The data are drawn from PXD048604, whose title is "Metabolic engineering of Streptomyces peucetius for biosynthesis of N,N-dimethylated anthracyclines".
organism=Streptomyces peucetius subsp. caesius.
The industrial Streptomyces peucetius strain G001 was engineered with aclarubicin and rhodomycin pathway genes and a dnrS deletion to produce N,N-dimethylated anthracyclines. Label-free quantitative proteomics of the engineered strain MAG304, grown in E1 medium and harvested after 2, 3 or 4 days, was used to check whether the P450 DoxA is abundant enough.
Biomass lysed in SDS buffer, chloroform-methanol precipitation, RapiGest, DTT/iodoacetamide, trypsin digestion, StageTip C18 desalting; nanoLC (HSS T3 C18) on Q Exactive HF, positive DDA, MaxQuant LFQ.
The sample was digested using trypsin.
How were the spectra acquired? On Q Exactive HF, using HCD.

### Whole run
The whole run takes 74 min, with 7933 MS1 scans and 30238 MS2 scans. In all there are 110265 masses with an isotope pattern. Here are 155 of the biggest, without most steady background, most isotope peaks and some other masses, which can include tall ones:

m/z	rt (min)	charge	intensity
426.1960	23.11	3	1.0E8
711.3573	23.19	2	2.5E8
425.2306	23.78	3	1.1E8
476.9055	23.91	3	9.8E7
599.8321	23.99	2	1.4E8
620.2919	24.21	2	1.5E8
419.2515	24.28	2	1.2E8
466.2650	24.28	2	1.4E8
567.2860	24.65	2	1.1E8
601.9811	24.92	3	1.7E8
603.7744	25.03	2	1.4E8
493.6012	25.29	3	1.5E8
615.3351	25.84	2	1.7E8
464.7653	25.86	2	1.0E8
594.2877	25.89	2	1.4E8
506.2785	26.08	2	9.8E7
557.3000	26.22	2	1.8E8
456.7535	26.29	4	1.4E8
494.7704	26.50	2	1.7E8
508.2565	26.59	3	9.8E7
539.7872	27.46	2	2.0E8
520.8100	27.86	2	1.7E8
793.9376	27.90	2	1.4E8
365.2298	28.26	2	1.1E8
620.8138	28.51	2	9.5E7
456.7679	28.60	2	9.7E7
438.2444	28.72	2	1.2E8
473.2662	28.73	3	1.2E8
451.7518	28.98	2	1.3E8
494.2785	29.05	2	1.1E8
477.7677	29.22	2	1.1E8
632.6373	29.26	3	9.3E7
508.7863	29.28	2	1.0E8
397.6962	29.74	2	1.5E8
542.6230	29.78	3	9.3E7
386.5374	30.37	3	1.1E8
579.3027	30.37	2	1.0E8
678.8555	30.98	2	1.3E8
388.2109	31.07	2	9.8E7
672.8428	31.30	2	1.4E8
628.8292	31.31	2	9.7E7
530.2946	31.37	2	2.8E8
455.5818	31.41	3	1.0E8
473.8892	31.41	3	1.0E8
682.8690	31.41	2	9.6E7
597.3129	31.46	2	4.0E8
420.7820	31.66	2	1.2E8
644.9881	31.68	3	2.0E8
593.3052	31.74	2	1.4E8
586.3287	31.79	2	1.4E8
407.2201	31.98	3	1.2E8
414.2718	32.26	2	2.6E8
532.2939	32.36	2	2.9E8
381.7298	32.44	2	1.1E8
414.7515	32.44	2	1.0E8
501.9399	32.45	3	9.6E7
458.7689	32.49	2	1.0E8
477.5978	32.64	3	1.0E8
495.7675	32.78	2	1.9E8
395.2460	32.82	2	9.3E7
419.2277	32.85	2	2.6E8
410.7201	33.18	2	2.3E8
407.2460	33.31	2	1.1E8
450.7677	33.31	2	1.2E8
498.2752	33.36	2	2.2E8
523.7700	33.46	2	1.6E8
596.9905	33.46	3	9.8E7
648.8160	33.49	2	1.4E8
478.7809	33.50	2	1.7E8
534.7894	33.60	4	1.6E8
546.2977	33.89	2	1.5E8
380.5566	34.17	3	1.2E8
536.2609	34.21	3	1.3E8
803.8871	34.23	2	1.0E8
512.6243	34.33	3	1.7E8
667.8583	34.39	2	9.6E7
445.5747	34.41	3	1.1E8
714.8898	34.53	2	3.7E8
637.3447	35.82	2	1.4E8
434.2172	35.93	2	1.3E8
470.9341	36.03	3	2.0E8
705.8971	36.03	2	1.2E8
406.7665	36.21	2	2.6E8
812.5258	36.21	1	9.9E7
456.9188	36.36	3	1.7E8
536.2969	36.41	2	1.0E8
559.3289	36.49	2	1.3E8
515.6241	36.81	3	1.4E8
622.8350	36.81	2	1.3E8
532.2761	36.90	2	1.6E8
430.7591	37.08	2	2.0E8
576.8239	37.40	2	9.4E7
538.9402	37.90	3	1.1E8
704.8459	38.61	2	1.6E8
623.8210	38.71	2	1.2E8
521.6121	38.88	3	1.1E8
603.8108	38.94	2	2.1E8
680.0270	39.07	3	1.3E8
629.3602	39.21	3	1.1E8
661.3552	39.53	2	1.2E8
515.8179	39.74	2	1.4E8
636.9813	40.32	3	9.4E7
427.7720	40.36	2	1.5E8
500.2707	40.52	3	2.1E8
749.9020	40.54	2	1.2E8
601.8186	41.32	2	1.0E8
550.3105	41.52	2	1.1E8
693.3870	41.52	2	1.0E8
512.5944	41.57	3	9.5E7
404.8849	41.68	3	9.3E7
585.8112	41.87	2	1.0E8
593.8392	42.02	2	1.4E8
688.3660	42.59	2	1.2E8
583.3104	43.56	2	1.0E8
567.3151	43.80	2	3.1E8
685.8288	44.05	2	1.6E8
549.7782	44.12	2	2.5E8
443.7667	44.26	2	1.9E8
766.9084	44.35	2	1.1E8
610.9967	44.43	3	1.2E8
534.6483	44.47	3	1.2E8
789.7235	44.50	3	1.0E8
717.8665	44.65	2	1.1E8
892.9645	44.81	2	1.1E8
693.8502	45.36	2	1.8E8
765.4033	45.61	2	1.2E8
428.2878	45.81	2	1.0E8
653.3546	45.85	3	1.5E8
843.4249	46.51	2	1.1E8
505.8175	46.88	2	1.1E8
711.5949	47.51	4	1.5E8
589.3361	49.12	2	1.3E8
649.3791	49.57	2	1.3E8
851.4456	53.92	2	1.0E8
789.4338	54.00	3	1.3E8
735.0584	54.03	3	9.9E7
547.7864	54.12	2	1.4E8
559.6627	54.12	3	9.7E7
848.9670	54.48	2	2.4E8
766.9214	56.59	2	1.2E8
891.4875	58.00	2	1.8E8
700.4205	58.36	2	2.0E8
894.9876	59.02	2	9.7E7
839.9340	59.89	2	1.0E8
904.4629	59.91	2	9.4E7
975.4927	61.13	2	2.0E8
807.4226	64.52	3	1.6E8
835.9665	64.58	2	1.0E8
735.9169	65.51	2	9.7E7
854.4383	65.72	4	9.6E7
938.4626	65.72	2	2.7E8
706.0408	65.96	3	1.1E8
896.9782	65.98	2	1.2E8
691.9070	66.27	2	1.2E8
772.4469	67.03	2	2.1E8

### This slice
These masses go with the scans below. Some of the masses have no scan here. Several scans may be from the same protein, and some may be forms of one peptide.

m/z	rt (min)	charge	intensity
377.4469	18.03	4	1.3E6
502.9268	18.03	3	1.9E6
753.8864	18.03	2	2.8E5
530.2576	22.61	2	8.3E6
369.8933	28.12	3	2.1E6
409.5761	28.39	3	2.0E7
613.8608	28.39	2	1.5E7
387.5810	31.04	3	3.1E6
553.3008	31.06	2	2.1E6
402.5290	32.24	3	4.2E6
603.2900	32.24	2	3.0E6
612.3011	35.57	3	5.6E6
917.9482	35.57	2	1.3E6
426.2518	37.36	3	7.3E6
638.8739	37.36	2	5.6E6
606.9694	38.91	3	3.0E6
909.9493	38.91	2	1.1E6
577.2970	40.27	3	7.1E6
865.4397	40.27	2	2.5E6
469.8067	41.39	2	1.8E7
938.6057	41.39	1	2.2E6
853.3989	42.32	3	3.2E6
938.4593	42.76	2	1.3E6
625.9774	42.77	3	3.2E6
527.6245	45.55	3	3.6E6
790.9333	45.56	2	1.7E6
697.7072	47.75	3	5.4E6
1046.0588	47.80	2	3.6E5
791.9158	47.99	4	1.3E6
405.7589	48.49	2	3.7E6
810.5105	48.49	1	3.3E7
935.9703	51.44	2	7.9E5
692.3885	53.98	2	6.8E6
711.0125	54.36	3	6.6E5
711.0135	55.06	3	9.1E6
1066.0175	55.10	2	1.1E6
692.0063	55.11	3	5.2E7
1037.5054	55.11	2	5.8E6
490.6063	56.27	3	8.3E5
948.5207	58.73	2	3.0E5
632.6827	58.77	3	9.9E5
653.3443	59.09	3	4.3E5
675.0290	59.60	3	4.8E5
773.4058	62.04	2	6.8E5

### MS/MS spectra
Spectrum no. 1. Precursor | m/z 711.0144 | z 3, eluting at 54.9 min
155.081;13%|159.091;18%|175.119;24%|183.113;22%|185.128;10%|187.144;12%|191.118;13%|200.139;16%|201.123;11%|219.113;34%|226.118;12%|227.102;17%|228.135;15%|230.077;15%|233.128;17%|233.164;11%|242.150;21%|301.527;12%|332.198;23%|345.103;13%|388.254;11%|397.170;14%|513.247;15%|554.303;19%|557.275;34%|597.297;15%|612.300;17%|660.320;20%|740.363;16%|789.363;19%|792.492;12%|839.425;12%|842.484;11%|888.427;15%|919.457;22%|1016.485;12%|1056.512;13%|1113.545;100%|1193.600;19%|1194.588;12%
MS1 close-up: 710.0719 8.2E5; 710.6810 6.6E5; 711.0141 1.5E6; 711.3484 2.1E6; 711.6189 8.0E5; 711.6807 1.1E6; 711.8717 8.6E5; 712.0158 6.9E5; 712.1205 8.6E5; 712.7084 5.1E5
ID: GGDDTLFALQPGAVEFGSH[Carbamidomethyl]R
How sure: weak, 40%
Close rivals: something unlisted - weak, 60%
Explained peaks:
175.12: y1
226.12: int(PGA)
228.14: int(GAV)
230.08: b3
332.20: int(LFA)
345.10: b4
513.25: y4
557.28: y10++
612.30: y11-H2O++
660.32: y5
789.36: y6
888.43: y7
1016.49: y9
1113.55: y10

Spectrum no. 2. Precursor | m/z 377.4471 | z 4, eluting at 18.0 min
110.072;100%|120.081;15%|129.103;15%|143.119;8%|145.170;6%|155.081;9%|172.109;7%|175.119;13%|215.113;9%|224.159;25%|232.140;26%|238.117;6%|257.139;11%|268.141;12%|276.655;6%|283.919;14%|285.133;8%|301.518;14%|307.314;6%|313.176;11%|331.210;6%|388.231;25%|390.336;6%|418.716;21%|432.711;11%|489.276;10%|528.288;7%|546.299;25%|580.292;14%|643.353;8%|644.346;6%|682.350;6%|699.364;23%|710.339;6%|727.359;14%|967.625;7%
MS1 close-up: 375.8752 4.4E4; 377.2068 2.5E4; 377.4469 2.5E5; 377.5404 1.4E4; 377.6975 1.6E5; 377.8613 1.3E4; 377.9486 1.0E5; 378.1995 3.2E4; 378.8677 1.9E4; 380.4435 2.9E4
ID: QRGTHFHPGTGVGR
How sure: very strong, 99%
Explained peaks:
110.07: immonium H
120.08: immonium F
155.08: int(PG)
175.12: y1
215.11: y2-NH3
232.14: y2
257.14: int(HF-CO)
268.14: b2-NH3
285.13: int(HF)
313.18: y7-H2O++
331.21: y3
388.23: y4
432.71: b7++
489.28: y5
528.29: y6-H2O
546.30: y6
580.29: b5
643.35: y7
699.36: a6
710.34: b6-NH3
727.36: b6

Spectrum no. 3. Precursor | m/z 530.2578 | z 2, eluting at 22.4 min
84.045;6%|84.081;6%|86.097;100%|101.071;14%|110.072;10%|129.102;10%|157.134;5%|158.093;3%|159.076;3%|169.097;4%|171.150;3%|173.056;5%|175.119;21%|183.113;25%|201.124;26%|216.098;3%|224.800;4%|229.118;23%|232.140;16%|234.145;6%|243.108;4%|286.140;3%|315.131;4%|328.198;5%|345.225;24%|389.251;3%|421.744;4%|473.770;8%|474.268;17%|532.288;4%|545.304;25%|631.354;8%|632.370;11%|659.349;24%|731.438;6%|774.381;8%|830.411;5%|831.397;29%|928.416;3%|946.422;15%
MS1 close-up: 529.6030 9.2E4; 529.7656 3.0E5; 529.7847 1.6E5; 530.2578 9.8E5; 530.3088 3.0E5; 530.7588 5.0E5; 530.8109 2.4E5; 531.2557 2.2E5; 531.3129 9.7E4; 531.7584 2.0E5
ID: LDGN[Deamidated]NAELGR
How sure: very strong, 98%
Explained peaks:
84.05: immonium E-H2O
86.10: immonium L/I
158.09: y1-NH3
173.06: int(DG)
175.12: y1
201.12: a2
229.12: b2
232.14: y2
286.14: b3
315.13: int(NAE)
328.20: y3-NH3
345.23: y3
474.27: y4
545.30: y5
659.35: y6
774.38: y7
831.40: y8
928.42: y9-H2O
946.42: y9

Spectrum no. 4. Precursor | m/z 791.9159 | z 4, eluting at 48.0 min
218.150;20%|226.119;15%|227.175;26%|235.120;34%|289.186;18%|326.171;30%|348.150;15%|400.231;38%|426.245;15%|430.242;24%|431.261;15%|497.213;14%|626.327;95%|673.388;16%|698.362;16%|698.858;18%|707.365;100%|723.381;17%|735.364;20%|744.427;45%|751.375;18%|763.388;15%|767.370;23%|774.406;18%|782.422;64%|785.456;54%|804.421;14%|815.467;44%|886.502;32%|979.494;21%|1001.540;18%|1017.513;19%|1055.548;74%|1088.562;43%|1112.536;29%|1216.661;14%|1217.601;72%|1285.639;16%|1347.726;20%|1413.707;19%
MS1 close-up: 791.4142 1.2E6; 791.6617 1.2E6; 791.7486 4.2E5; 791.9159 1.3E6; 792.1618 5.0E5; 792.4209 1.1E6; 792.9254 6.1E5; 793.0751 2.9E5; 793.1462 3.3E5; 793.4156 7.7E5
ID: ILSDANHPLVQRVDTMDGAADKAAELAAAAK picked at isotope +2
How sure: strong, 90%
Explained peaks:
218.15: y2
227.18: b2
289.19: y3
431.26: y5
673.39: y7
723.38: a7
744.43: y8
751.38: b7
815.47: y9
979.49: y29+++
1017.51: b19++

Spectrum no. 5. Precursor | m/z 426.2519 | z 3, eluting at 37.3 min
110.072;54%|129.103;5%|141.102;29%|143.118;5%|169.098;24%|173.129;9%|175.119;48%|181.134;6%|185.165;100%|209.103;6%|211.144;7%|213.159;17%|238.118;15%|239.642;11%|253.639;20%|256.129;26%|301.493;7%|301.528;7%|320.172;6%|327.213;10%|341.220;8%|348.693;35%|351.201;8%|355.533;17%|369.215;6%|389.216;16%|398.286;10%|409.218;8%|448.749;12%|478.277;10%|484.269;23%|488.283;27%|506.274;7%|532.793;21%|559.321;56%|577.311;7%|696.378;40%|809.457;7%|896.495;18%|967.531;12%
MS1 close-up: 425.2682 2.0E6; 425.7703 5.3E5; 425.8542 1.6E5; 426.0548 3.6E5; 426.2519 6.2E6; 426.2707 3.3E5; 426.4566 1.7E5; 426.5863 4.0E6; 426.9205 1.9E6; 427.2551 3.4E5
ID: VIPASLHAVVDR
How sure: very strong, 99%
Explained peaks:
110.07: immonium H
141.10: int(PA-CO)
169.10: int(PA)
175.12: y1
185.17: a2
209.10: int(HA)
211.14: int(IP)
213.16: b2
238.12: int(PAS-H2O)
256.13: int(PAS)
348.69: y6++
355.53: y10+++
369.22: int(IPAS)
389.22: y3
409.22: int(ASLH)
448.75: y8++
484.27: y9++
488.28: y4
506.27: int(PASLH)
532.79: y10++
559.32: y5
577.31: int(PASLHA)
696.38: y6
809.46: y7
896.50: y8
967.53: y9

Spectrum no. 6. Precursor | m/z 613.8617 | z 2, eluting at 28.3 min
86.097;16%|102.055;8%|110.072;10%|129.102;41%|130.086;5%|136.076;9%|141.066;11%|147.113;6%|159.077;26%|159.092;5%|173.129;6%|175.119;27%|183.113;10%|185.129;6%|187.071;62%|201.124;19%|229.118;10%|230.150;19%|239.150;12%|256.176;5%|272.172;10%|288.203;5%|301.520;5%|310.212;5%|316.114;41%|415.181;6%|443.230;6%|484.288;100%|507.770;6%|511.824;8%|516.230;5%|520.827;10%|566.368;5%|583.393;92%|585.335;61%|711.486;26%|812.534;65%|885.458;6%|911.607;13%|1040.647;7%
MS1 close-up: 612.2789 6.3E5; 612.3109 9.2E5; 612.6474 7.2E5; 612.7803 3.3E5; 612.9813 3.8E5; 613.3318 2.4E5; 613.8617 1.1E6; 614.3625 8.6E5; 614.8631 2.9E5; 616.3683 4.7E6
ID: GEEVTKPLVVR
How sure: very strong, 99%
Explained peaks:
86.10: immonium L/I
102.06: immonium E
159.08: a2
173.13: int(VT-CO)
175.12: y1
183.11: int(VT-H2O)
187.07: b2
201.12: int(VT)
229.12: int(EV)
230.15: int(TK)
256.18: y2-H2O
310.21: int(PLV)
316.11: b3
415.18: b4
511.82: y9-H2O++
516.23: b5
520.83: y9++
566.37: y5-NH3
583.39: y5
711.49: y6
812.53: y7
911.61: y8
1040.65: y9

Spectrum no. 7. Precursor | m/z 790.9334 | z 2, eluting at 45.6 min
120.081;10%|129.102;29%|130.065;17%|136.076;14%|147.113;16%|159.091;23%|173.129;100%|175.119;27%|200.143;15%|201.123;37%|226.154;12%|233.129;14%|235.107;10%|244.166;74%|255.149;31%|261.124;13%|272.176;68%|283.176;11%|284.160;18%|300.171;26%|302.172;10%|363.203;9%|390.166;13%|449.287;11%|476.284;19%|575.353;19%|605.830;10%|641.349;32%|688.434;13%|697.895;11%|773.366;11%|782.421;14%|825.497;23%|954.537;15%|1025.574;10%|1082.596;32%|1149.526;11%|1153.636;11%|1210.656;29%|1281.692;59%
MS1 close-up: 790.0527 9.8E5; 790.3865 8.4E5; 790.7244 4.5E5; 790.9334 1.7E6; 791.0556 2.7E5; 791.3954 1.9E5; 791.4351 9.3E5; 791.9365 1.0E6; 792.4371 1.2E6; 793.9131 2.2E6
ID: WLAGAGAEHLVLTSR
How sure: very strong, 99%
Explained peaks:
159.09: immonium W
175.12: y1
272.18: a2
284.16: int(LTS-H2O)
300.17: b2
302.17: int(LTS)
363.20: y3
476.28: y4
575.35: y5
605.83: y12++
641.35: y13++
688.43: y6
697.90: y14++
782.42: prec-NH3++
825.50: y7
954.54: y8
1025.57: y9
1082.60: y10
1153.64: y11
1210.66: y12
1281.69: y13

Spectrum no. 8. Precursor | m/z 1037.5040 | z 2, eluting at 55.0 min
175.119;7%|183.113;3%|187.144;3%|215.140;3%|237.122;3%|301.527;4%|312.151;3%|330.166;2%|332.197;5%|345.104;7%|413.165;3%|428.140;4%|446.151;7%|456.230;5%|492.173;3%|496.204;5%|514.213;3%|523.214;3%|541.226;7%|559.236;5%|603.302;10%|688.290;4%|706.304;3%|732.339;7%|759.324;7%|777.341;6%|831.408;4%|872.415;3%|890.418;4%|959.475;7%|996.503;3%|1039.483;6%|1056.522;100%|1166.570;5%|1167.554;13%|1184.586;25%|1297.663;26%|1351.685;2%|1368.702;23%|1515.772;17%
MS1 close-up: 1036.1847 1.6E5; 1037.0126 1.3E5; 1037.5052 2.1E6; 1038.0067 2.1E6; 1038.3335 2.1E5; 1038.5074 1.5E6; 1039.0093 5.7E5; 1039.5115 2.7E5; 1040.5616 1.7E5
ID: GGDDTLFALQPGAVEFGSHR
How sure: very strong, 99%
Explained peaks:
175.12: y1
187.14: int(TL-CO)
215.14: int(TL)
330.17: int(DTL)
332.20: int(LFA)
345.10: b4
428.14: b5-H2O
446.15: b5
456.23: y4
541.23: b6-H2O
559.24: b6
603.30: y5
688.29: b7-H2O
706.30: b7
732.34: y6
759.32: b8-H2O
777.34: b8
831.41: y7
872.42: b9-H2O
890.42: b9
959.48: y9
1039.48: y10-NH3
1056.52: y10
1166.57: y11-H2O
1167.55: y11-NH3
1184.59: y11
1297.66: y12
1351.69: y13-NH3
1368.70: y13
1515.77: y14

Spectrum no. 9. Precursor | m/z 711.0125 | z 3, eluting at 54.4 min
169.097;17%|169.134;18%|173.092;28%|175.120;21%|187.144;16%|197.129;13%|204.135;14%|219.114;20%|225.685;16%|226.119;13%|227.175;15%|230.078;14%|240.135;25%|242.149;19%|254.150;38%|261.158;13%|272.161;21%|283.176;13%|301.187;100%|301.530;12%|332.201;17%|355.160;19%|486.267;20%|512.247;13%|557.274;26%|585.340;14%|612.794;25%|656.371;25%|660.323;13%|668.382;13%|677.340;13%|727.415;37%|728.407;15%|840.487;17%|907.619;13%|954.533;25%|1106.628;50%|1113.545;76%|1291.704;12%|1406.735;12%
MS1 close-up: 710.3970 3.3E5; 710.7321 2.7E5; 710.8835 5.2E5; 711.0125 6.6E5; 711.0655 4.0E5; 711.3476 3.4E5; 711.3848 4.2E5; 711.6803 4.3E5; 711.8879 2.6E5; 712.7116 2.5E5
ID: GGDDTLFALQPGAVEFGSH[Carbamidomethyl]R
How sure: very weak, 35%
Close rivals: something unlisted - moderate, 65%
Explained peaks:
175.12: y1
230.08: b3
557.27: y10++
612.79: y11-NH3++
660.32: y5
1113.55: y10

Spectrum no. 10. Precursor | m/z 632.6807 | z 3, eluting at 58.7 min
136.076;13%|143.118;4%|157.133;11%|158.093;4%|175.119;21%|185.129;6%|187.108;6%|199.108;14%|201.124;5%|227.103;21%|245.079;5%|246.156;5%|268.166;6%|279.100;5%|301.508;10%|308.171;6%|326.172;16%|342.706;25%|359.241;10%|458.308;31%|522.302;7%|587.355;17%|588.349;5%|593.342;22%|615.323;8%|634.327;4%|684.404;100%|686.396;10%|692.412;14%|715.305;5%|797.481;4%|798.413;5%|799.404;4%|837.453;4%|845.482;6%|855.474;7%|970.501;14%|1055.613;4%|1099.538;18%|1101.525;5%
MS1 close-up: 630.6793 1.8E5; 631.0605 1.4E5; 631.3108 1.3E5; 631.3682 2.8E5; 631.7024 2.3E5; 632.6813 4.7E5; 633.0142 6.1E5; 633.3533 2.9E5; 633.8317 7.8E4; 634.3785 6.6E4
ID: ATLVHAVYDELPEVLAR
How sure: very strong, 99%
Explained peaks:
136.08: immonium Y
157.13: int(LA-CO)
158.09: y1-NH3
175.12: y1
185.13: int(LA)
199.11: int(PE-CO)
227.10: int(PE)
245.08: int(DE)
246.16: y2
268.17: b3-H2O
279.10: int(YD)
308.17: int(VHA)
326.17: int(PEV)
342.71: y6++
359.24: y3
458.31: y4
522.30: b5
587.36: y5
593.34: b6
684.40: y6
692.41: b7
797.48: y7
855.47: b8
970.50: b9
1099.54: b10

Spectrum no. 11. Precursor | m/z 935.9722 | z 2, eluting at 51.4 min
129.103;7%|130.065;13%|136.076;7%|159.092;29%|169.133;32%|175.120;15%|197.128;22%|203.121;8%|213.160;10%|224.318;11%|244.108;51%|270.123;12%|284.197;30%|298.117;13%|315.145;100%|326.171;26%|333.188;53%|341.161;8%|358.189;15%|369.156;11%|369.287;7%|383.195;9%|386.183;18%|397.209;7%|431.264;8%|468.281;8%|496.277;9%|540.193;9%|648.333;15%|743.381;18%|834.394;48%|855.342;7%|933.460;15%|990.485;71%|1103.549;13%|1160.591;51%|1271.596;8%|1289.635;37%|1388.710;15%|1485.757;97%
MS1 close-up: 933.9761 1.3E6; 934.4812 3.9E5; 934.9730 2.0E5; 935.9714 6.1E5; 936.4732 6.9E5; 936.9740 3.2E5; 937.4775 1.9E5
ID: WGAAPVEGLGVGESLDTGR
How sure: very strong, 99%
Explained peaks:
159.09: immonium W
169.13: int(PV-CO)
175.12: y1
197.13: int(PV)
244.11: b2
315.15: b3
326.17: int(PVE)
333.19: y3
358.19: a4
383.20: int(PVEG)
386.18: b4
397.21: int(APVE)
496.28: int(PVEGL)
648.33: y6
743.38: y15++
834.39: y8
933.46: y9
990.49: y10
1160.59: y12
1289.64: y13
1388.71: y14
1485.76: y15

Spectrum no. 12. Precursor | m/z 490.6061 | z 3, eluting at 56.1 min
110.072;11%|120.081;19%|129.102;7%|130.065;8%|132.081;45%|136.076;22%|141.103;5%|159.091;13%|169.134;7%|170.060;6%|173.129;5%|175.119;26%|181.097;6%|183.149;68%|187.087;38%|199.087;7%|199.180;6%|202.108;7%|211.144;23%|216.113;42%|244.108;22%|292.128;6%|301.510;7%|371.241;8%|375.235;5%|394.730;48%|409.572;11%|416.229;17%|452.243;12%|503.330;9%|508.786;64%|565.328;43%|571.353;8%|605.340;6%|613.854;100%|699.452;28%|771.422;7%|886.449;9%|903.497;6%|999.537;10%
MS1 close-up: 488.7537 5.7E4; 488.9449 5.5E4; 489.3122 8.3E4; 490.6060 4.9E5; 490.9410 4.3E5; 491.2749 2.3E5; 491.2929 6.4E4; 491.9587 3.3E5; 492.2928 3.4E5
ID: GWPILDFNRPVR
How sure: very strong, 99%
Explained peaks:
120.08: immonium F
159.09: immonium W
175.12: y1
183.15: int(PI-CO)
211.14: int(PI)
216.11: a2
244.11: b2
371.24: y3
394.73: y6++
409.57: y10+++
452.24: y7++
508.79: y8++
565.33: y9++
605.34: y10-NH3++
613.85: y10++
771.42: y6-NH3
886.45: y7-NH3
999.54: y8-NH3

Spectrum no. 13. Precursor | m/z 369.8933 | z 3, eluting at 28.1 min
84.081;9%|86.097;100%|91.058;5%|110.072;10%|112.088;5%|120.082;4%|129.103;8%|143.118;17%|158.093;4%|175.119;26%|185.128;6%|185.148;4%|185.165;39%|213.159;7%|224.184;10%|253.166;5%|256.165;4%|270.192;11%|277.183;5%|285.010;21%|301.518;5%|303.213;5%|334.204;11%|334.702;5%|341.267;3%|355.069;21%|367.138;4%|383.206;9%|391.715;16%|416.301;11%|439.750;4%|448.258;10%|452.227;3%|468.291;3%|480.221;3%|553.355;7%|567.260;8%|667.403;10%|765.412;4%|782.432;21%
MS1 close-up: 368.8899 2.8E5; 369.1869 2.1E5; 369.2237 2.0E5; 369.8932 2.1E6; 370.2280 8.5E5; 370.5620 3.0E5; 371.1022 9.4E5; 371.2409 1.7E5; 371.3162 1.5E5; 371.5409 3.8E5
ID: AIEALVAHKR
How sure: very weak, 15%
Close rivals: LRAALDPVPR - very weak, 10%; something unlisted - moderate, 75%
Explained peaks under the best match:
84.08: immonium K-NH3
86.10: immonium L/I
110.07: immonium H
112.09: immonium R-NH3
158.09: y1-NH3
175.12: y1
185.13: b2
303.21: y2

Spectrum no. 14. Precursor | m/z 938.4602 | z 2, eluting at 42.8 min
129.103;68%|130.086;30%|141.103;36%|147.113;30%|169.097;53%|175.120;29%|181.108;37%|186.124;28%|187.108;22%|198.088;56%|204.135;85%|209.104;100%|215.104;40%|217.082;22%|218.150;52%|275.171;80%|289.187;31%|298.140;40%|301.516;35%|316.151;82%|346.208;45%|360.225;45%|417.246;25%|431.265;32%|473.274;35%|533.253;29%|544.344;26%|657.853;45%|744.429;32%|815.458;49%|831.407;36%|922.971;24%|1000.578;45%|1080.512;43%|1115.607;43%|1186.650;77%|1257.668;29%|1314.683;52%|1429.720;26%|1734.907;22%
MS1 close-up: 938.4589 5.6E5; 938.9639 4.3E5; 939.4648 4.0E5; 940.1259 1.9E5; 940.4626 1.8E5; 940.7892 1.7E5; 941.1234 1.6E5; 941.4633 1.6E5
ID: VDTMDGAADK[Carbamidomethyl]AAELAAAAK
How sure: strong, 90%
Explained peaks:
129.10: y1-H2O
130.09: y1-NH3
147.11: y1
187.11: a2
215.10: b2
217.08: int(DT)
218.15: y2
289.19: y3
298.14: b3-H2O
316.15: b3
360.23: y4
431.27: y5
544.34: y6
657.85: y14++
744.43: y8
815.46: y9
831.41: y17++
1000.58: y10
1115.61: y11
1186.65: y12
1257.67: y13
1314.68: y14
1429.72: y15

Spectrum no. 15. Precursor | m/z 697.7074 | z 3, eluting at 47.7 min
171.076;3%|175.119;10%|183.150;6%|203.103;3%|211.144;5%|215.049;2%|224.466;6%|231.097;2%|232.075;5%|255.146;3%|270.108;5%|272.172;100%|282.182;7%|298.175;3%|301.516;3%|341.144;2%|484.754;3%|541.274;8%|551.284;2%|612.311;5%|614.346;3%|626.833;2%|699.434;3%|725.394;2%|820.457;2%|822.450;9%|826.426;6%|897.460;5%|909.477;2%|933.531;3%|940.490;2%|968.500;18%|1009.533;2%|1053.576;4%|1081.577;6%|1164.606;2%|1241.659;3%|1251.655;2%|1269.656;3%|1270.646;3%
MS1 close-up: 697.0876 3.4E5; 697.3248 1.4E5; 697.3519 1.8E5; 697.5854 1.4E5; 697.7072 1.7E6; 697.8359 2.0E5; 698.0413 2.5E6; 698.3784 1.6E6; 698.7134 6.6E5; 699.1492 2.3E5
ID: AC[Carbamidomethyl]LIRPDAALTSPLAPGDPR
How sure: very strong, 99%
Explained peaks:
175.12: y1
183.15: int(PL-CO)
211.14: int(PL)
232.08: b2
255.15: y2-NH3
270.11: int(PGD)
272.17: y2
282.18: int(PLA)
298.18: int(SPL)
341.14: int(APGD)
484.75: b9++
541.27: y5
551.28: int(PLAPGD)
612.31: y6
614.35: b5
725.39: y7
822.45: y8
826.43: b7
897.46: b8
909.48: y9
968.50: b9
1081.58: b10
1251.66: b12-H2O
1269.66: b12

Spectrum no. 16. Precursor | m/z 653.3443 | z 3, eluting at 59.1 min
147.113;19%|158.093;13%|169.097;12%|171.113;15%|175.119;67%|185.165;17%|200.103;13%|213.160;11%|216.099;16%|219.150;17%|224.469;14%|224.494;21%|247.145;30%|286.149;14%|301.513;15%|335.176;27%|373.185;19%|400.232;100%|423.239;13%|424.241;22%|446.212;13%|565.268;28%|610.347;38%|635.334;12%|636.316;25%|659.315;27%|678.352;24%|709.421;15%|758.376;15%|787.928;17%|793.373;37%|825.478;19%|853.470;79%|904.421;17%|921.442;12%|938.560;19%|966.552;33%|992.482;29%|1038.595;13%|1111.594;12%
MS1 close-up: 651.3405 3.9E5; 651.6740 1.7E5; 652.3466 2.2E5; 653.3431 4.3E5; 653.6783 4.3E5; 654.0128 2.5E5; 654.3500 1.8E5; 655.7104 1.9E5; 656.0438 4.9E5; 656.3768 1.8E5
ID: RPWVAVSGLAQDLTEGMK
How sure: very strong, 99%
Explained peaks:
147.11: y1
335.18: y3
446.21: y4-H2O
565.27: y5
610.35: b5
678.35: y6
709.42: b6
793.37: y7
825.48: a8
853.47: b8
904.42: y8-NH3
921.44: y8
938.56: a9
966.55: b9
992.48: y9

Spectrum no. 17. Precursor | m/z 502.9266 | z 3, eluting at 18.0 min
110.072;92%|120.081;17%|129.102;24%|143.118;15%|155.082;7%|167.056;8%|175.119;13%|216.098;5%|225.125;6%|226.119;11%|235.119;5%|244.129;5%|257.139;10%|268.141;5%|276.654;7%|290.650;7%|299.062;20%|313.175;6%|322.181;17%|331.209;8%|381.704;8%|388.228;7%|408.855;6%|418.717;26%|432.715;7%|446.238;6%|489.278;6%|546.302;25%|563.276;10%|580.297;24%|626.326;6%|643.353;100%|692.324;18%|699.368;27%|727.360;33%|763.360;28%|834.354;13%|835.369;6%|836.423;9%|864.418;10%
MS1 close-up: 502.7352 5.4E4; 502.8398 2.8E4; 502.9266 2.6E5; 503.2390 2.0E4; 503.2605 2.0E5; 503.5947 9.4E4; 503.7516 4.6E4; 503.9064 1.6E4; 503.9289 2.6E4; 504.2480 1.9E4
The same neutral mass as scan 2, at another charge and at about the same time. Shared peaks include scan 2's b6, b7++, y1, y3, y4, y5, y6 and y7.
ID: QRGTHFHPGTGVGR
How sure: very strong, 99%
Explained peaks:
110.07: immonium H
120.08: immonium F
155.08: int(PG)
175.12: y1
216.10: int(GTG)
235.12: int(HP)
268.14: b2-NH3
290.65: b5++
313.18: y7-H2O++
322.18: y7++
331.21: y3
381.70: y8-H2O++
388.23: y4
432.72: b7++
489.28: y5
546.30: y6
563.28: b5-NH3
580.30: b5
626.33: y7-NH3
643.35: y7
699.37: a6
727.36: b6
836.42: a7
864.42: b7

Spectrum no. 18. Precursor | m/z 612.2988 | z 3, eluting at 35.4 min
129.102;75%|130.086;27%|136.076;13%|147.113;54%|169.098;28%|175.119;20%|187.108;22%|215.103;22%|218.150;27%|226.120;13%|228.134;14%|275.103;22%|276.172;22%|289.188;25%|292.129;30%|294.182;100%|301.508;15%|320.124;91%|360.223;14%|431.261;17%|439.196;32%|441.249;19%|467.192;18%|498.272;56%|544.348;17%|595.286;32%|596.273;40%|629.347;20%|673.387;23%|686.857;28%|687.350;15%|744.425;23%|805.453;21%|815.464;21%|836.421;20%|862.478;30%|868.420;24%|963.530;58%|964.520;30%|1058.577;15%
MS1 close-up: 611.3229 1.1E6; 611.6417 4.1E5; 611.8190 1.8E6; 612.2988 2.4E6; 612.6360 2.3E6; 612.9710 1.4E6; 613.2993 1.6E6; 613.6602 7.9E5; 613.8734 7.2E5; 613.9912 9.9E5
Relative to scan 14, the neutral mass is about 41.03 Da lighter. The peaks in common include scan 14's y1, y2, y3, y4, y5, y6, y8 and y9.
ID: VDTM[Oxidation]DGAADKAAELAAAAK
How sure: very strong, 99%
Explained peaks:
129.10: y1-H2O
130.09: y1-NH3
147.11: y1
187.11: a2
215.10: b2
218.15: y2
289.19: y3
360.22: y4
431.26: y5
544.35: y6
629.35: y14++
673.39: y7
686.86: y15++
744.43: y8
815.46: y9
868.42: y18++
1058.58: y11

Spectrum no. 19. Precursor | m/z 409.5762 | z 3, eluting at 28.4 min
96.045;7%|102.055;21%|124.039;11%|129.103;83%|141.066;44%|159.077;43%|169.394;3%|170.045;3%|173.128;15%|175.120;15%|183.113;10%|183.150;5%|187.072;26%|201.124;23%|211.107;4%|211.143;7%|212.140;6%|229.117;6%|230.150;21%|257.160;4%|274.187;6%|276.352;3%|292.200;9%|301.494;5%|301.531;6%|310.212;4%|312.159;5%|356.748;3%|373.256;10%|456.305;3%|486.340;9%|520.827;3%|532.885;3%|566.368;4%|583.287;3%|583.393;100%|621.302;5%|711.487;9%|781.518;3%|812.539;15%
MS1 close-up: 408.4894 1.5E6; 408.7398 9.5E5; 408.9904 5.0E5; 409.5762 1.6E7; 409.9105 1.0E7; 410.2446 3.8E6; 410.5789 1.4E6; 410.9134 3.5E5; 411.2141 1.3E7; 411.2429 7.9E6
Same neutral mass as scan 6, in a different charge state and at about the same time. Recurring here: that scan's b2, y1, y5, y6, y7 and y9++.
ID: GEEVTKPLVVR
How sure: very strong, 99%
Explained peaks:
102.06: immonium E
159.08: a2
173.13: int(VT-CO)
175.12: y1
183.11: int(VT-H2O)
183.15: int(PL-CO)
187.07: b2
201.12: int(VT)
211.11: int(EV-H2O)
211.14: int(PL)
212.14: int(TK-H2O)
229.12: int(EV)
230.15: int(TK)
257.16: y2-NH3
274.19: y2
292.20: y5++
310.21: int(PLV)
373.26: y3
456.31: y8++
486.34: y4
520.83: y9++
566.37: y5-NH3
583.39: y5
711.49: y6
812.54: y7

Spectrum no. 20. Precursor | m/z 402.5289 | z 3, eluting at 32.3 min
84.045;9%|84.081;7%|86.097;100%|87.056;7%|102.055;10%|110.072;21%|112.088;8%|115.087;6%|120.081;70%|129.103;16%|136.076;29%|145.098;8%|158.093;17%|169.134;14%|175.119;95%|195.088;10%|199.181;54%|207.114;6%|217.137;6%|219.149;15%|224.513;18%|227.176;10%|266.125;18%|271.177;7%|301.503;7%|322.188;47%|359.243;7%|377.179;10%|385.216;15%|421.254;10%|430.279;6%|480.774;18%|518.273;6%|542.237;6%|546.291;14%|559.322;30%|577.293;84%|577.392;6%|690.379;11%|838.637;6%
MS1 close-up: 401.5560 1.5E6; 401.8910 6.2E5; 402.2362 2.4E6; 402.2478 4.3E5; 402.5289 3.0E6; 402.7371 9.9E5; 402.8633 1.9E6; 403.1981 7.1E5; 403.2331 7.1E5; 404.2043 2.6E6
ID: AGHFEENVFR
How sure: very strong, 99%
Explained peaks:
84.05: immonium E-H2O
87.06: immonium N
102.06: immonium E
110.07: immonium H
112.09: immonium R-NH3
120.08: immonium F
158.09: y1-NH3
175.12: y1
266.13: b3
322.19: y2
421.25: y3
518.27: y4-NH3
542.24: b5

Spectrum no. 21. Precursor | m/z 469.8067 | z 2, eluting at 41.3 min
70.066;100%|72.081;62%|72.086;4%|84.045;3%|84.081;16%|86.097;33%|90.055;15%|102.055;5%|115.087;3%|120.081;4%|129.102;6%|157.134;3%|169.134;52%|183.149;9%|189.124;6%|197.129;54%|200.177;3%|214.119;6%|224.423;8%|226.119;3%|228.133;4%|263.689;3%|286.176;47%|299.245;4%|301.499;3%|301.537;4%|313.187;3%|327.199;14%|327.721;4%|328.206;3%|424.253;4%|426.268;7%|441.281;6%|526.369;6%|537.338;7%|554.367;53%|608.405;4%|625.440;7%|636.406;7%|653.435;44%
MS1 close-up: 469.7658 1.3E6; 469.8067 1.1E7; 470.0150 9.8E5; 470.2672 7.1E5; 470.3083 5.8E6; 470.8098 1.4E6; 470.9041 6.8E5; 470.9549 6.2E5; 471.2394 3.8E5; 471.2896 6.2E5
ID: KVVNIVPVA
How sure: very strong, 99%
Explained peaks:
70.07: immonium P
72.08: immonium V
84.08: immonium K-NH3
86.10: immonium L/I
90.06: y1
169.13: int(VP-CO)
189.12: y2
197.13: int(VP)
200.18: a2
214.12: int(VN)
228.13: int(NI)
286.18: y3
299.25: a3
313.19: int(VVN)
424.25: b4-NH3
426.27: int(VVNI)
441.28: b4
526.37: a5
537.34: b5-NH3
554.37: b5
625.44: a6
636.41: b6-NH3
653.44: b6

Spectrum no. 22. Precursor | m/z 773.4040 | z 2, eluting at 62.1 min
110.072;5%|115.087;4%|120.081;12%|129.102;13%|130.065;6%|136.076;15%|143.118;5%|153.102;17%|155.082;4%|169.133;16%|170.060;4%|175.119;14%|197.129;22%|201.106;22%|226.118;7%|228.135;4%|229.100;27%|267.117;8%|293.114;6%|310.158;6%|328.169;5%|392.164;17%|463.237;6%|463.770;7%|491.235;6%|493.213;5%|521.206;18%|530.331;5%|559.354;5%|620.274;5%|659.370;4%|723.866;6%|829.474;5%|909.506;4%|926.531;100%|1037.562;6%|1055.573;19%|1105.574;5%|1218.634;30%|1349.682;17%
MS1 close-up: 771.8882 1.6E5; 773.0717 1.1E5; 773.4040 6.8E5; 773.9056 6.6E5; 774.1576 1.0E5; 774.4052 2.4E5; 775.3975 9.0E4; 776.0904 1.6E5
ID: VPMYEPGLEELLR
How sure: very strong, 99%
Explained peaks:
136.08: immonium Y
155.08: int(PG)
169.13: a2
175.12: y1
197.13: b2
201.11: int(PM-CO)
229.10: int(PM)
293.11: int(YE)
310.16: b3-H2O
328.17: b3
392.16: int(PMY)
463.24: a4
463.77: y8++
491.24: b4
521.21: int(PMYE)
530.33: y4
620.27: b5
659.37: y5
723.87: y12++
829.47: y7
909.51: y8-NH3
926.53: y8
1037.56: y9-H2O
1055.57: y9
1218.63: y10
1349.68: y11

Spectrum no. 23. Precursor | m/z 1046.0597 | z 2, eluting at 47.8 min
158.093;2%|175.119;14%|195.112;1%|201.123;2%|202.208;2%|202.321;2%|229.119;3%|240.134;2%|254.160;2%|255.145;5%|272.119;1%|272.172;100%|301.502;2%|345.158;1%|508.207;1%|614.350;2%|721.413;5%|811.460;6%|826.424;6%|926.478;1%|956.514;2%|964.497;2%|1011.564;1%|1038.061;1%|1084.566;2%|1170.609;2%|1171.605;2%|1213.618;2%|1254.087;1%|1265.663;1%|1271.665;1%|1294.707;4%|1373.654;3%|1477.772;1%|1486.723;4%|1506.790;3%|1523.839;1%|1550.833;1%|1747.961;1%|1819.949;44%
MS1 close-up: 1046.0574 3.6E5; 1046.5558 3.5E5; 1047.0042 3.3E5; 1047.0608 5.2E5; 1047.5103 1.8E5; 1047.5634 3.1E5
The same neutral mass as scan 15, in a different charge state and at about the same time. Shared peaks include scan 15's b5, b7, y1 and y2.
ID: AC[Carbamidomethyl]LIRPDAALTSPLAPGDPR
How sure: strong, 90%
Explained peaks:
158.09: y1-NH3
175.12: y1
254.16: y2-H2O
255.15: y2-NH3
272.17: y2
345.16: b3
614.35: b5
826.42: b7
1265.66: y13
1477.77: y15
1550.83: b15
1819.95: b18

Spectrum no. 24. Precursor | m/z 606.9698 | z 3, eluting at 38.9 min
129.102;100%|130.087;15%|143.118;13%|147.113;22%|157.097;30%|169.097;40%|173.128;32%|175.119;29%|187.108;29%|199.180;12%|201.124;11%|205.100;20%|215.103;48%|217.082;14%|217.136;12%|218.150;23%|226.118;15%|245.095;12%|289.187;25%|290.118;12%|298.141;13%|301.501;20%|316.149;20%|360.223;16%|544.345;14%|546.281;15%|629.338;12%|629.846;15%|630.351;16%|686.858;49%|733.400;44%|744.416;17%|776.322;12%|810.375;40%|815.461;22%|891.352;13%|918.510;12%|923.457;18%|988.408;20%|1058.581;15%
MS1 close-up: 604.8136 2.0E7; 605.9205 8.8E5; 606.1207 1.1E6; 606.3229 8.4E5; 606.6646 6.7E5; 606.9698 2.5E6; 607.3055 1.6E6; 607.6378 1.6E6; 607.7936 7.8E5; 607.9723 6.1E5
Against scan 14, this peptide measures about 57.02 Da lighter. The peaks in common include scan 14's b3, y1, y2, y3, y4, y6, y8 and y9. Shifted by that mass, divided by the ion's charge: scan 14's y11 to 1058.58, y14++ to 629.34.
ID: VDTMDGAADKAAELAAAAK
How sure: very strong, 99%
Explained peaks:
129.10: y1-H2O
130.09: y1-NH3
147.11: y1
187.11: a2
201.12: y2-NH3
215.10: b2
218.15: y2
289.19: y3
298.14: b3-H2O
316.15: b3
360.22: y4
544.35: y6
629.34: y14++
686.86: y15++
744.42: y8
815.46: y9
1058.58: y11

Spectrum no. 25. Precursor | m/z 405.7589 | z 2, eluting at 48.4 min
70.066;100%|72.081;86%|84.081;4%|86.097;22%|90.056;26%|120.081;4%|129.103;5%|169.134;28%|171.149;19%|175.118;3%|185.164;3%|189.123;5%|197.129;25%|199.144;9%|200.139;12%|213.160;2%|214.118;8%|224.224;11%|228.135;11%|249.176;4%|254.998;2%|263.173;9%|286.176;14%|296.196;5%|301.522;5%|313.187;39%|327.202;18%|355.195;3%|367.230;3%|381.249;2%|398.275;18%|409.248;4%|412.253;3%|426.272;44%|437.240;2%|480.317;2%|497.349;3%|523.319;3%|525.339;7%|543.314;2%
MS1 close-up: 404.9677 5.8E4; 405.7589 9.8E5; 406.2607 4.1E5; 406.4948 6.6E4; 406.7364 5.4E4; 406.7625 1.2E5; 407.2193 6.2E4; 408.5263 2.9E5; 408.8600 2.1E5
Relative to scan 21, the neutral mass is about 128.10 Da lighter. Recurring here: scan 21's y1, y2 and y3. Shifted by that mass: that scan's b4 to 313.19 (b3 here), b5 to 426.27 (b4 here), b6 to 525.34 (b5 here).
ID: VVNIVPVA
How sure: very strong, 99%
Explained peaks:
70.07: immonium P
72.08: immonium V
86.10: immonium L/I
90.06: y1
169.13: int(VP-CO)
171.15: a2
185.16: int(IV-CO)
189.12: y2
197.13: int(VP)
199.14: b2
200.14: int(NI-CO)
213.16: int(IV)
214.12: int(VN)
228.14: int(NI)
286.18: y3
296.20: int(VPV)
313.19: b3
327.20: int(VNI)
398.28: a4
409.25: b4-NH3
426.27: b4
497.35: a5
525.34: b5

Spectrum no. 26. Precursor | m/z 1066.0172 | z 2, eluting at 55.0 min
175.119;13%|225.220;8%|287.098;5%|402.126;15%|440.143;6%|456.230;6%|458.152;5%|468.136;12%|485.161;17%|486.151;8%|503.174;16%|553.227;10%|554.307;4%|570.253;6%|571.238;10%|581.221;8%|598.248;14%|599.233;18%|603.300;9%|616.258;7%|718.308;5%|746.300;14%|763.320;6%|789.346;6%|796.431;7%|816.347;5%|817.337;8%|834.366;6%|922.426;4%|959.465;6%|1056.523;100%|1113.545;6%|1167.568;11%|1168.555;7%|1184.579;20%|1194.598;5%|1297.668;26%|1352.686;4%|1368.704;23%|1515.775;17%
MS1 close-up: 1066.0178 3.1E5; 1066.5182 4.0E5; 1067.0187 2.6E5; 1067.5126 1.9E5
Compared with scan 8, the neutral mass is about 57.03 Da heavier. The peaks in common include that scan's y4, y5, y9, y10, y11, y12, y13 and y14. Moved by the same mass: that scan's b4 to 402.13, b5 to 503.17, b6 to 616.26, b7 to 763.32, b8 to 834.37.
ID: [Carbamidomethyl]-GGDDTLFALQPGAVEFGSHR
How sure: weak, 55%
Close rivals: GGD[Carbamidomethyl]DTLFALQPGAVEFGSHR - very weak, 10%; something unlisted - very weak, 35%
Explained peaks under the best match:
175.12: y1
287.10: b3
402.13: b4
456.23: y4
485.16: b5-H2O
503.17: b5
598.25: b6-H2O
603.30: y5
616.26: b6
763.32: b7
816.35: b8-H2O
834.37: b8
959.47: y9
1056.52: y10
1184.58: y11
1297.67: y12
1368.70: y13
1515.78: y14

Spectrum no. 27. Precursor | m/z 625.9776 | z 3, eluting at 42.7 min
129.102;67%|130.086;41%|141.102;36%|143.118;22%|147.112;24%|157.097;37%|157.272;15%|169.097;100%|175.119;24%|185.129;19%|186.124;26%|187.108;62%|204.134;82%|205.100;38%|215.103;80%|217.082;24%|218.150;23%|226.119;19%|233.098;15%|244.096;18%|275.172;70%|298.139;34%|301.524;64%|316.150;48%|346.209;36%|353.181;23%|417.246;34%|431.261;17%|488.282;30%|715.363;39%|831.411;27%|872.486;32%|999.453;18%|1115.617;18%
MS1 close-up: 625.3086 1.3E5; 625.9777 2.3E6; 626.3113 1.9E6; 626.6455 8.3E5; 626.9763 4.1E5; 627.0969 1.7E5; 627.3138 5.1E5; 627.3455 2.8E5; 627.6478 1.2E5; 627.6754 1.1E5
ID: no confident match

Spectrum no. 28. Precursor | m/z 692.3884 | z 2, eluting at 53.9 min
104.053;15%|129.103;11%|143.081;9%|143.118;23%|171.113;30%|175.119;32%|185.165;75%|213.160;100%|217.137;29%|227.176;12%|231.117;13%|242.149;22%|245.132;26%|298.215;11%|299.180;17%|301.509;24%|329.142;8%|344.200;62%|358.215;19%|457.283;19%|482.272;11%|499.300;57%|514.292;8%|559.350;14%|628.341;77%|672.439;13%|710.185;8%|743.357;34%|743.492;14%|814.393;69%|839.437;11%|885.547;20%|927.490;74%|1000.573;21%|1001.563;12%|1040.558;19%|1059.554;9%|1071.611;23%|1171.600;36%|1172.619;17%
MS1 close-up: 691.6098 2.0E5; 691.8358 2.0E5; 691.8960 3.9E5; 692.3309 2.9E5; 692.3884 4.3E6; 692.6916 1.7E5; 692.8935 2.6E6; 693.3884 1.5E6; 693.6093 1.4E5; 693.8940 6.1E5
ID: IVMLLADEPNIR
How sure: very strong, 99%
Explained peaks:
104.05: immonium M
175.12: y1
185.17: a2
213.16: b2
217.14: int(ML-CO)
227.18: int(LL)
231.12: int(VM)
245.13: int(ML)
344.20: b3
358.22: int(MLL)
457.28: b4
482.27: y4-NH3
499.30: y4
628.34: y5
743.36: y6
814.39: y7
927.49: y8
1040.56: y9
1171.60: y10
Looks chimeric with: AVAAADAAALSLALR (2+, m/z 692.40): b2 171.11, b3 242.15, y6 672.44, y9 885.55, y10 1000.57, y11 1071.61

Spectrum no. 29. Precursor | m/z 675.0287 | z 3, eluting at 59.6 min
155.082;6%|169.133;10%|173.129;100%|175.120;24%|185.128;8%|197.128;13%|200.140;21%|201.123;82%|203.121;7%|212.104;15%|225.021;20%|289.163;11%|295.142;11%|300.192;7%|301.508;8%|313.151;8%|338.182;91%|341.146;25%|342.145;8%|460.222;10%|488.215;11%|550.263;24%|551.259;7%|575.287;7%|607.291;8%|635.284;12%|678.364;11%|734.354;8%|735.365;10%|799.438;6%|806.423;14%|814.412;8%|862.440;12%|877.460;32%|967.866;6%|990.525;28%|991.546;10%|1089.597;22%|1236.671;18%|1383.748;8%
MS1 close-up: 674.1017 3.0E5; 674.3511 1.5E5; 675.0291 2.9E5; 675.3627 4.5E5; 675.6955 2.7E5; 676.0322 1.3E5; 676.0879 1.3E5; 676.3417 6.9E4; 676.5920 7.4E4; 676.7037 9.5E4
ID: SLVPGGEFFVLAQKPDYR
How sure: very strong, 99%
Explained peaks:
155.08: int(PG)
169.13: int(VP-CO)
173.13: a2
175.12: y1
185.13: int(LA)
197.13: int(VP)
201.12: b2
212.10: int(PGG)
295.14: int(FF)
300.19: b3
338.18: y2
341.15: int(PGGE)
488.22: int(PGGEF)
550.26: y4
635.28: int(PGGEFF)
678.36: y5
806.42: y6
862.44: y15++
877.46: y7
990.53: y8
1089.60: y9
1236.67: y10
1383.75: y11

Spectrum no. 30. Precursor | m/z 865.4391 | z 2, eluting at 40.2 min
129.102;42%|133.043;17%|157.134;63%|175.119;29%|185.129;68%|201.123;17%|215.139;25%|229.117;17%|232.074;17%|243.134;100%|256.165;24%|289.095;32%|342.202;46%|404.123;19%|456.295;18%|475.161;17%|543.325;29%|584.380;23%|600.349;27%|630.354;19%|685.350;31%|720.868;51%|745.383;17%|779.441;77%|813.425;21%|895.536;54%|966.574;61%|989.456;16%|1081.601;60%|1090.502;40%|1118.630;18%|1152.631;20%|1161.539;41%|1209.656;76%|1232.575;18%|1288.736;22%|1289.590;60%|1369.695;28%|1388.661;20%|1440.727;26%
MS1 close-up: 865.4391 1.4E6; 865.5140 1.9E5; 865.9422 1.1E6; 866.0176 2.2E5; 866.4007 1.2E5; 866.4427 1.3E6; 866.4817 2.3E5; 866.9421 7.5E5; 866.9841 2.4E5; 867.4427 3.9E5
ID: IEVVGAATEDDAVEVGR
How sure: very strong, 99%
Explained peaks:
175.12: y1
215.14: a2
243.13: b2
256.17: int(VVG)
342.20: b3
630.35: y6
745.38: y7
989.46: y9
1090.50: y10
1161.54: y11
1232.58: y12
1289.59: y13
1388.66: y14

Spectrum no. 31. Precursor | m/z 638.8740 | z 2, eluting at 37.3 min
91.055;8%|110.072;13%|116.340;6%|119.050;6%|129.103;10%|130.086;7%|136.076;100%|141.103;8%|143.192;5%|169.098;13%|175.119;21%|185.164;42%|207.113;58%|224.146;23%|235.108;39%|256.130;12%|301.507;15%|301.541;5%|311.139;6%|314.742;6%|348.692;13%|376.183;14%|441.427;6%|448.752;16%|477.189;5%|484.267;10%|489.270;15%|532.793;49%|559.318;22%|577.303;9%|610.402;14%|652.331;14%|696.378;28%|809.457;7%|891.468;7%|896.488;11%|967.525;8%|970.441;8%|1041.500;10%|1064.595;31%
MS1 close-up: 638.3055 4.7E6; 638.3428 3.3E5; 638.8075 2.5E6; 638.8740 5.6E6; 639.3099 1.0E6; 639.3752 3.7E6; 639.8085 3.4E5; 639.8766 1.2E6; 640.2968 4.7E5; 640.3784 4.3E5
The same neutral mass as scan 5, at another charge and at about the same time. Shared peaks include that scan's y6, y6++, y7, y8, y8++, y9, y9++ and y10++.
ID: VIPASLHAVVDR
How sure: very strong, 99%
Explained peaks:
110.07: immonium H
175.12: y1
185.16: a2
256.13: int(PAS)
348.69: y6++
448.75: y8++
484.27: y9++
532.79: y10++
559.32: y5
577.30: int(PASLHA)
696.38: y6
809.46: y7
896.49: y8
967.53: y9
1064.60: y10

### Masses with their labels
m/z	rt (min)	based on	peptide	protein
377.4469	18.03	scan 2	QRGTHFHPGTGVGR	rpmA
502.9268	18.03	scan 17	QRGTHFHPGTGVGR	rpmA
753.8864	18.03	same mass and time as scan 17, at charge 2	QRGTHFHPGTGVGR	rpmA
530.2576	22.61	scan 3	LDGN[Deamidated]NAELGR	sucC
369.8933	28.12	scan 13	AIEALVAHKR (only a guess)	-
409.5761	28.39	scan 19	GEEVTKPLVVR	sucC
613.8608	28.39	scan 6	GEEVTKPLVVR	sucC
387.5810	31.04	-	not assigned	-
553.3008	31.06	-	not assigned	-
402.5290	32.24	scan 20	AGHFEENVFR	aspS
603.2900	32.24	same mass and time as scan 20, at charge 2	AGHFEENVFR	aspS
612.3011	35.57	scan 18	VDTM[Oxidation]DGAADKAAELAAAAK	sucC
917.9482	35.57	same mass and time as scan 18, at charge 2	VDTM[Oxidation]DGAADKAAELAAAAK	sucC
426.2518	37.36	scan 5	VIPASLHAVVDR	-
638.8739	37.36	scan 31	VIPASLHAVVDR	-
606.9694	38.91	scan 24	VDTMDGAADKAAELAAAAK	sucC
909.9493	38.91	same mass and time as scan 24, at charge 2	VDTMDGAADKAAELAAAAK	sucC
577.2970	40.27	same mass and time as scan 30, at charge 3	IEVVGAATEDDAVEVGR	-
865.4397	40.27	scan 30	IEVVGAATEDDAVEVGR	-
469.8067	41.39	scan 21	KVVNIVPVA	rpmA
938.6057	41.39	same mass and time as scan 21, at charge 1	KVVNIVPVA	rpmA
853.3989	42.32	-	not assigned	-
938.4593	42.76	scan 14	VDTMDGAADK[Carbamidomethyl]AAELAAAAK	sucC
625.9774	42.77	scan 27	not assigned	-
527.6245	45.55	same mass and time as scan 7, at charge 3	WLAGAGAEHLVLTSR	-
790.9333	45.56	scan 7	WLAGAGAEHLVLTSR	-
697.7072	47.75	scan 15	AC[Carbamidomethyl]LIRPDAALTSPLAPGDPR	-
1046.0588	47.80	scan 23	AC[Carbamidomethyl]LIRPDAALTSPLAPGDPR	-
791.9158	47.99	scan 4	ILSDANHPLVQRVDTMDGAADKAAELAAAAK picked at isotope +2	sucC
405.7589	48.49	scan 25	VVNIVPVA	rpmA
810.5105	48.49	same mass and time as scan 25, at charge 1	VVNIVPVA	rpmA
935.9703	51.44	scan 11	WGAAPVEGLGVGESLDTGR	-
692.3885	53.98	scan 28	IVMLLADEPNIR	aspS
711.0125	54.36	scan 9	GGDDTLFALQPGAVEFGSH[Carbamidomethyl]R (only a guess)	rpmA, if the peptide is right
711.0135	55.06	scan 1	GGDDTLFALQPGAVEFGSH[Carbamidomethyl]R (only a guess)	rpmA, if the peptide is right
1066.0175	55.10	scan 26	[Carbamidomethyl]-GGDDTLFALQPGAVEFGSHR (uncertain)	rpmA, if the peptide is right
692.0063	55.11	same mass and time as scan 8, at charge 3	GGDDTLFALQPGAVEFGSHR	rpmA
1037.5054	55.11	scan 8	GGDDTLFALQPGAVEFGSHR	rpmA
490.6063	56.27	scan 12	GWPILDFNRPVR	-
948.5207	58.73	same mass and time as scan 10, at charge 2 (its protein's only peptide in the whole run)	ATLVHAVYDELPEVLAR	rsmH (rests on one peptide)
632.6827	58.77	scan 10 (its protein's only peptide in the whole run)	ATLVHAVYDELPEVLAR	rsmH (rests on one peptide)
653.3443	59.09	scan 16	RPWVAVSGLAQDLTEGMK	-
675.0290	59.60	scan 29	SLVPGGEFFVLAQKPDYR	-
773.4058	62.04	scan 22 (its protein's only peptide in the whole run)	VPMYEPGLEELLR	UDP-glucose 6-dehydrogenase (A0ABY6I934) (rests on one peptide)

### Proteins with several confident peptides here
- Scans 2, 8, 17, 21 and 25: 4 peptides of Large ribosomal subunit protein bL27 (rpmA, A0ABY6I7Z9). These scans cover residues 40-73 and 76-84 of its 84 residues. Scans 1, 9 and 26 may belong here too.
- Scans 3, 4, 6, 14, 18, 19 and 24: 4 peptides of Succinate--CoA ligase [ADP-forming] subunit beta (sucC, A0ABY6IA98). These scans cover residues 341-361 and 363-393 of its 393 residues.
- Scans 20 and 28: 2 peptides of Aspartate--tRNA ligase (aspS, A0ABY6I8N6). These scans cover residues 414-423 and 536-547 of its 590 residues.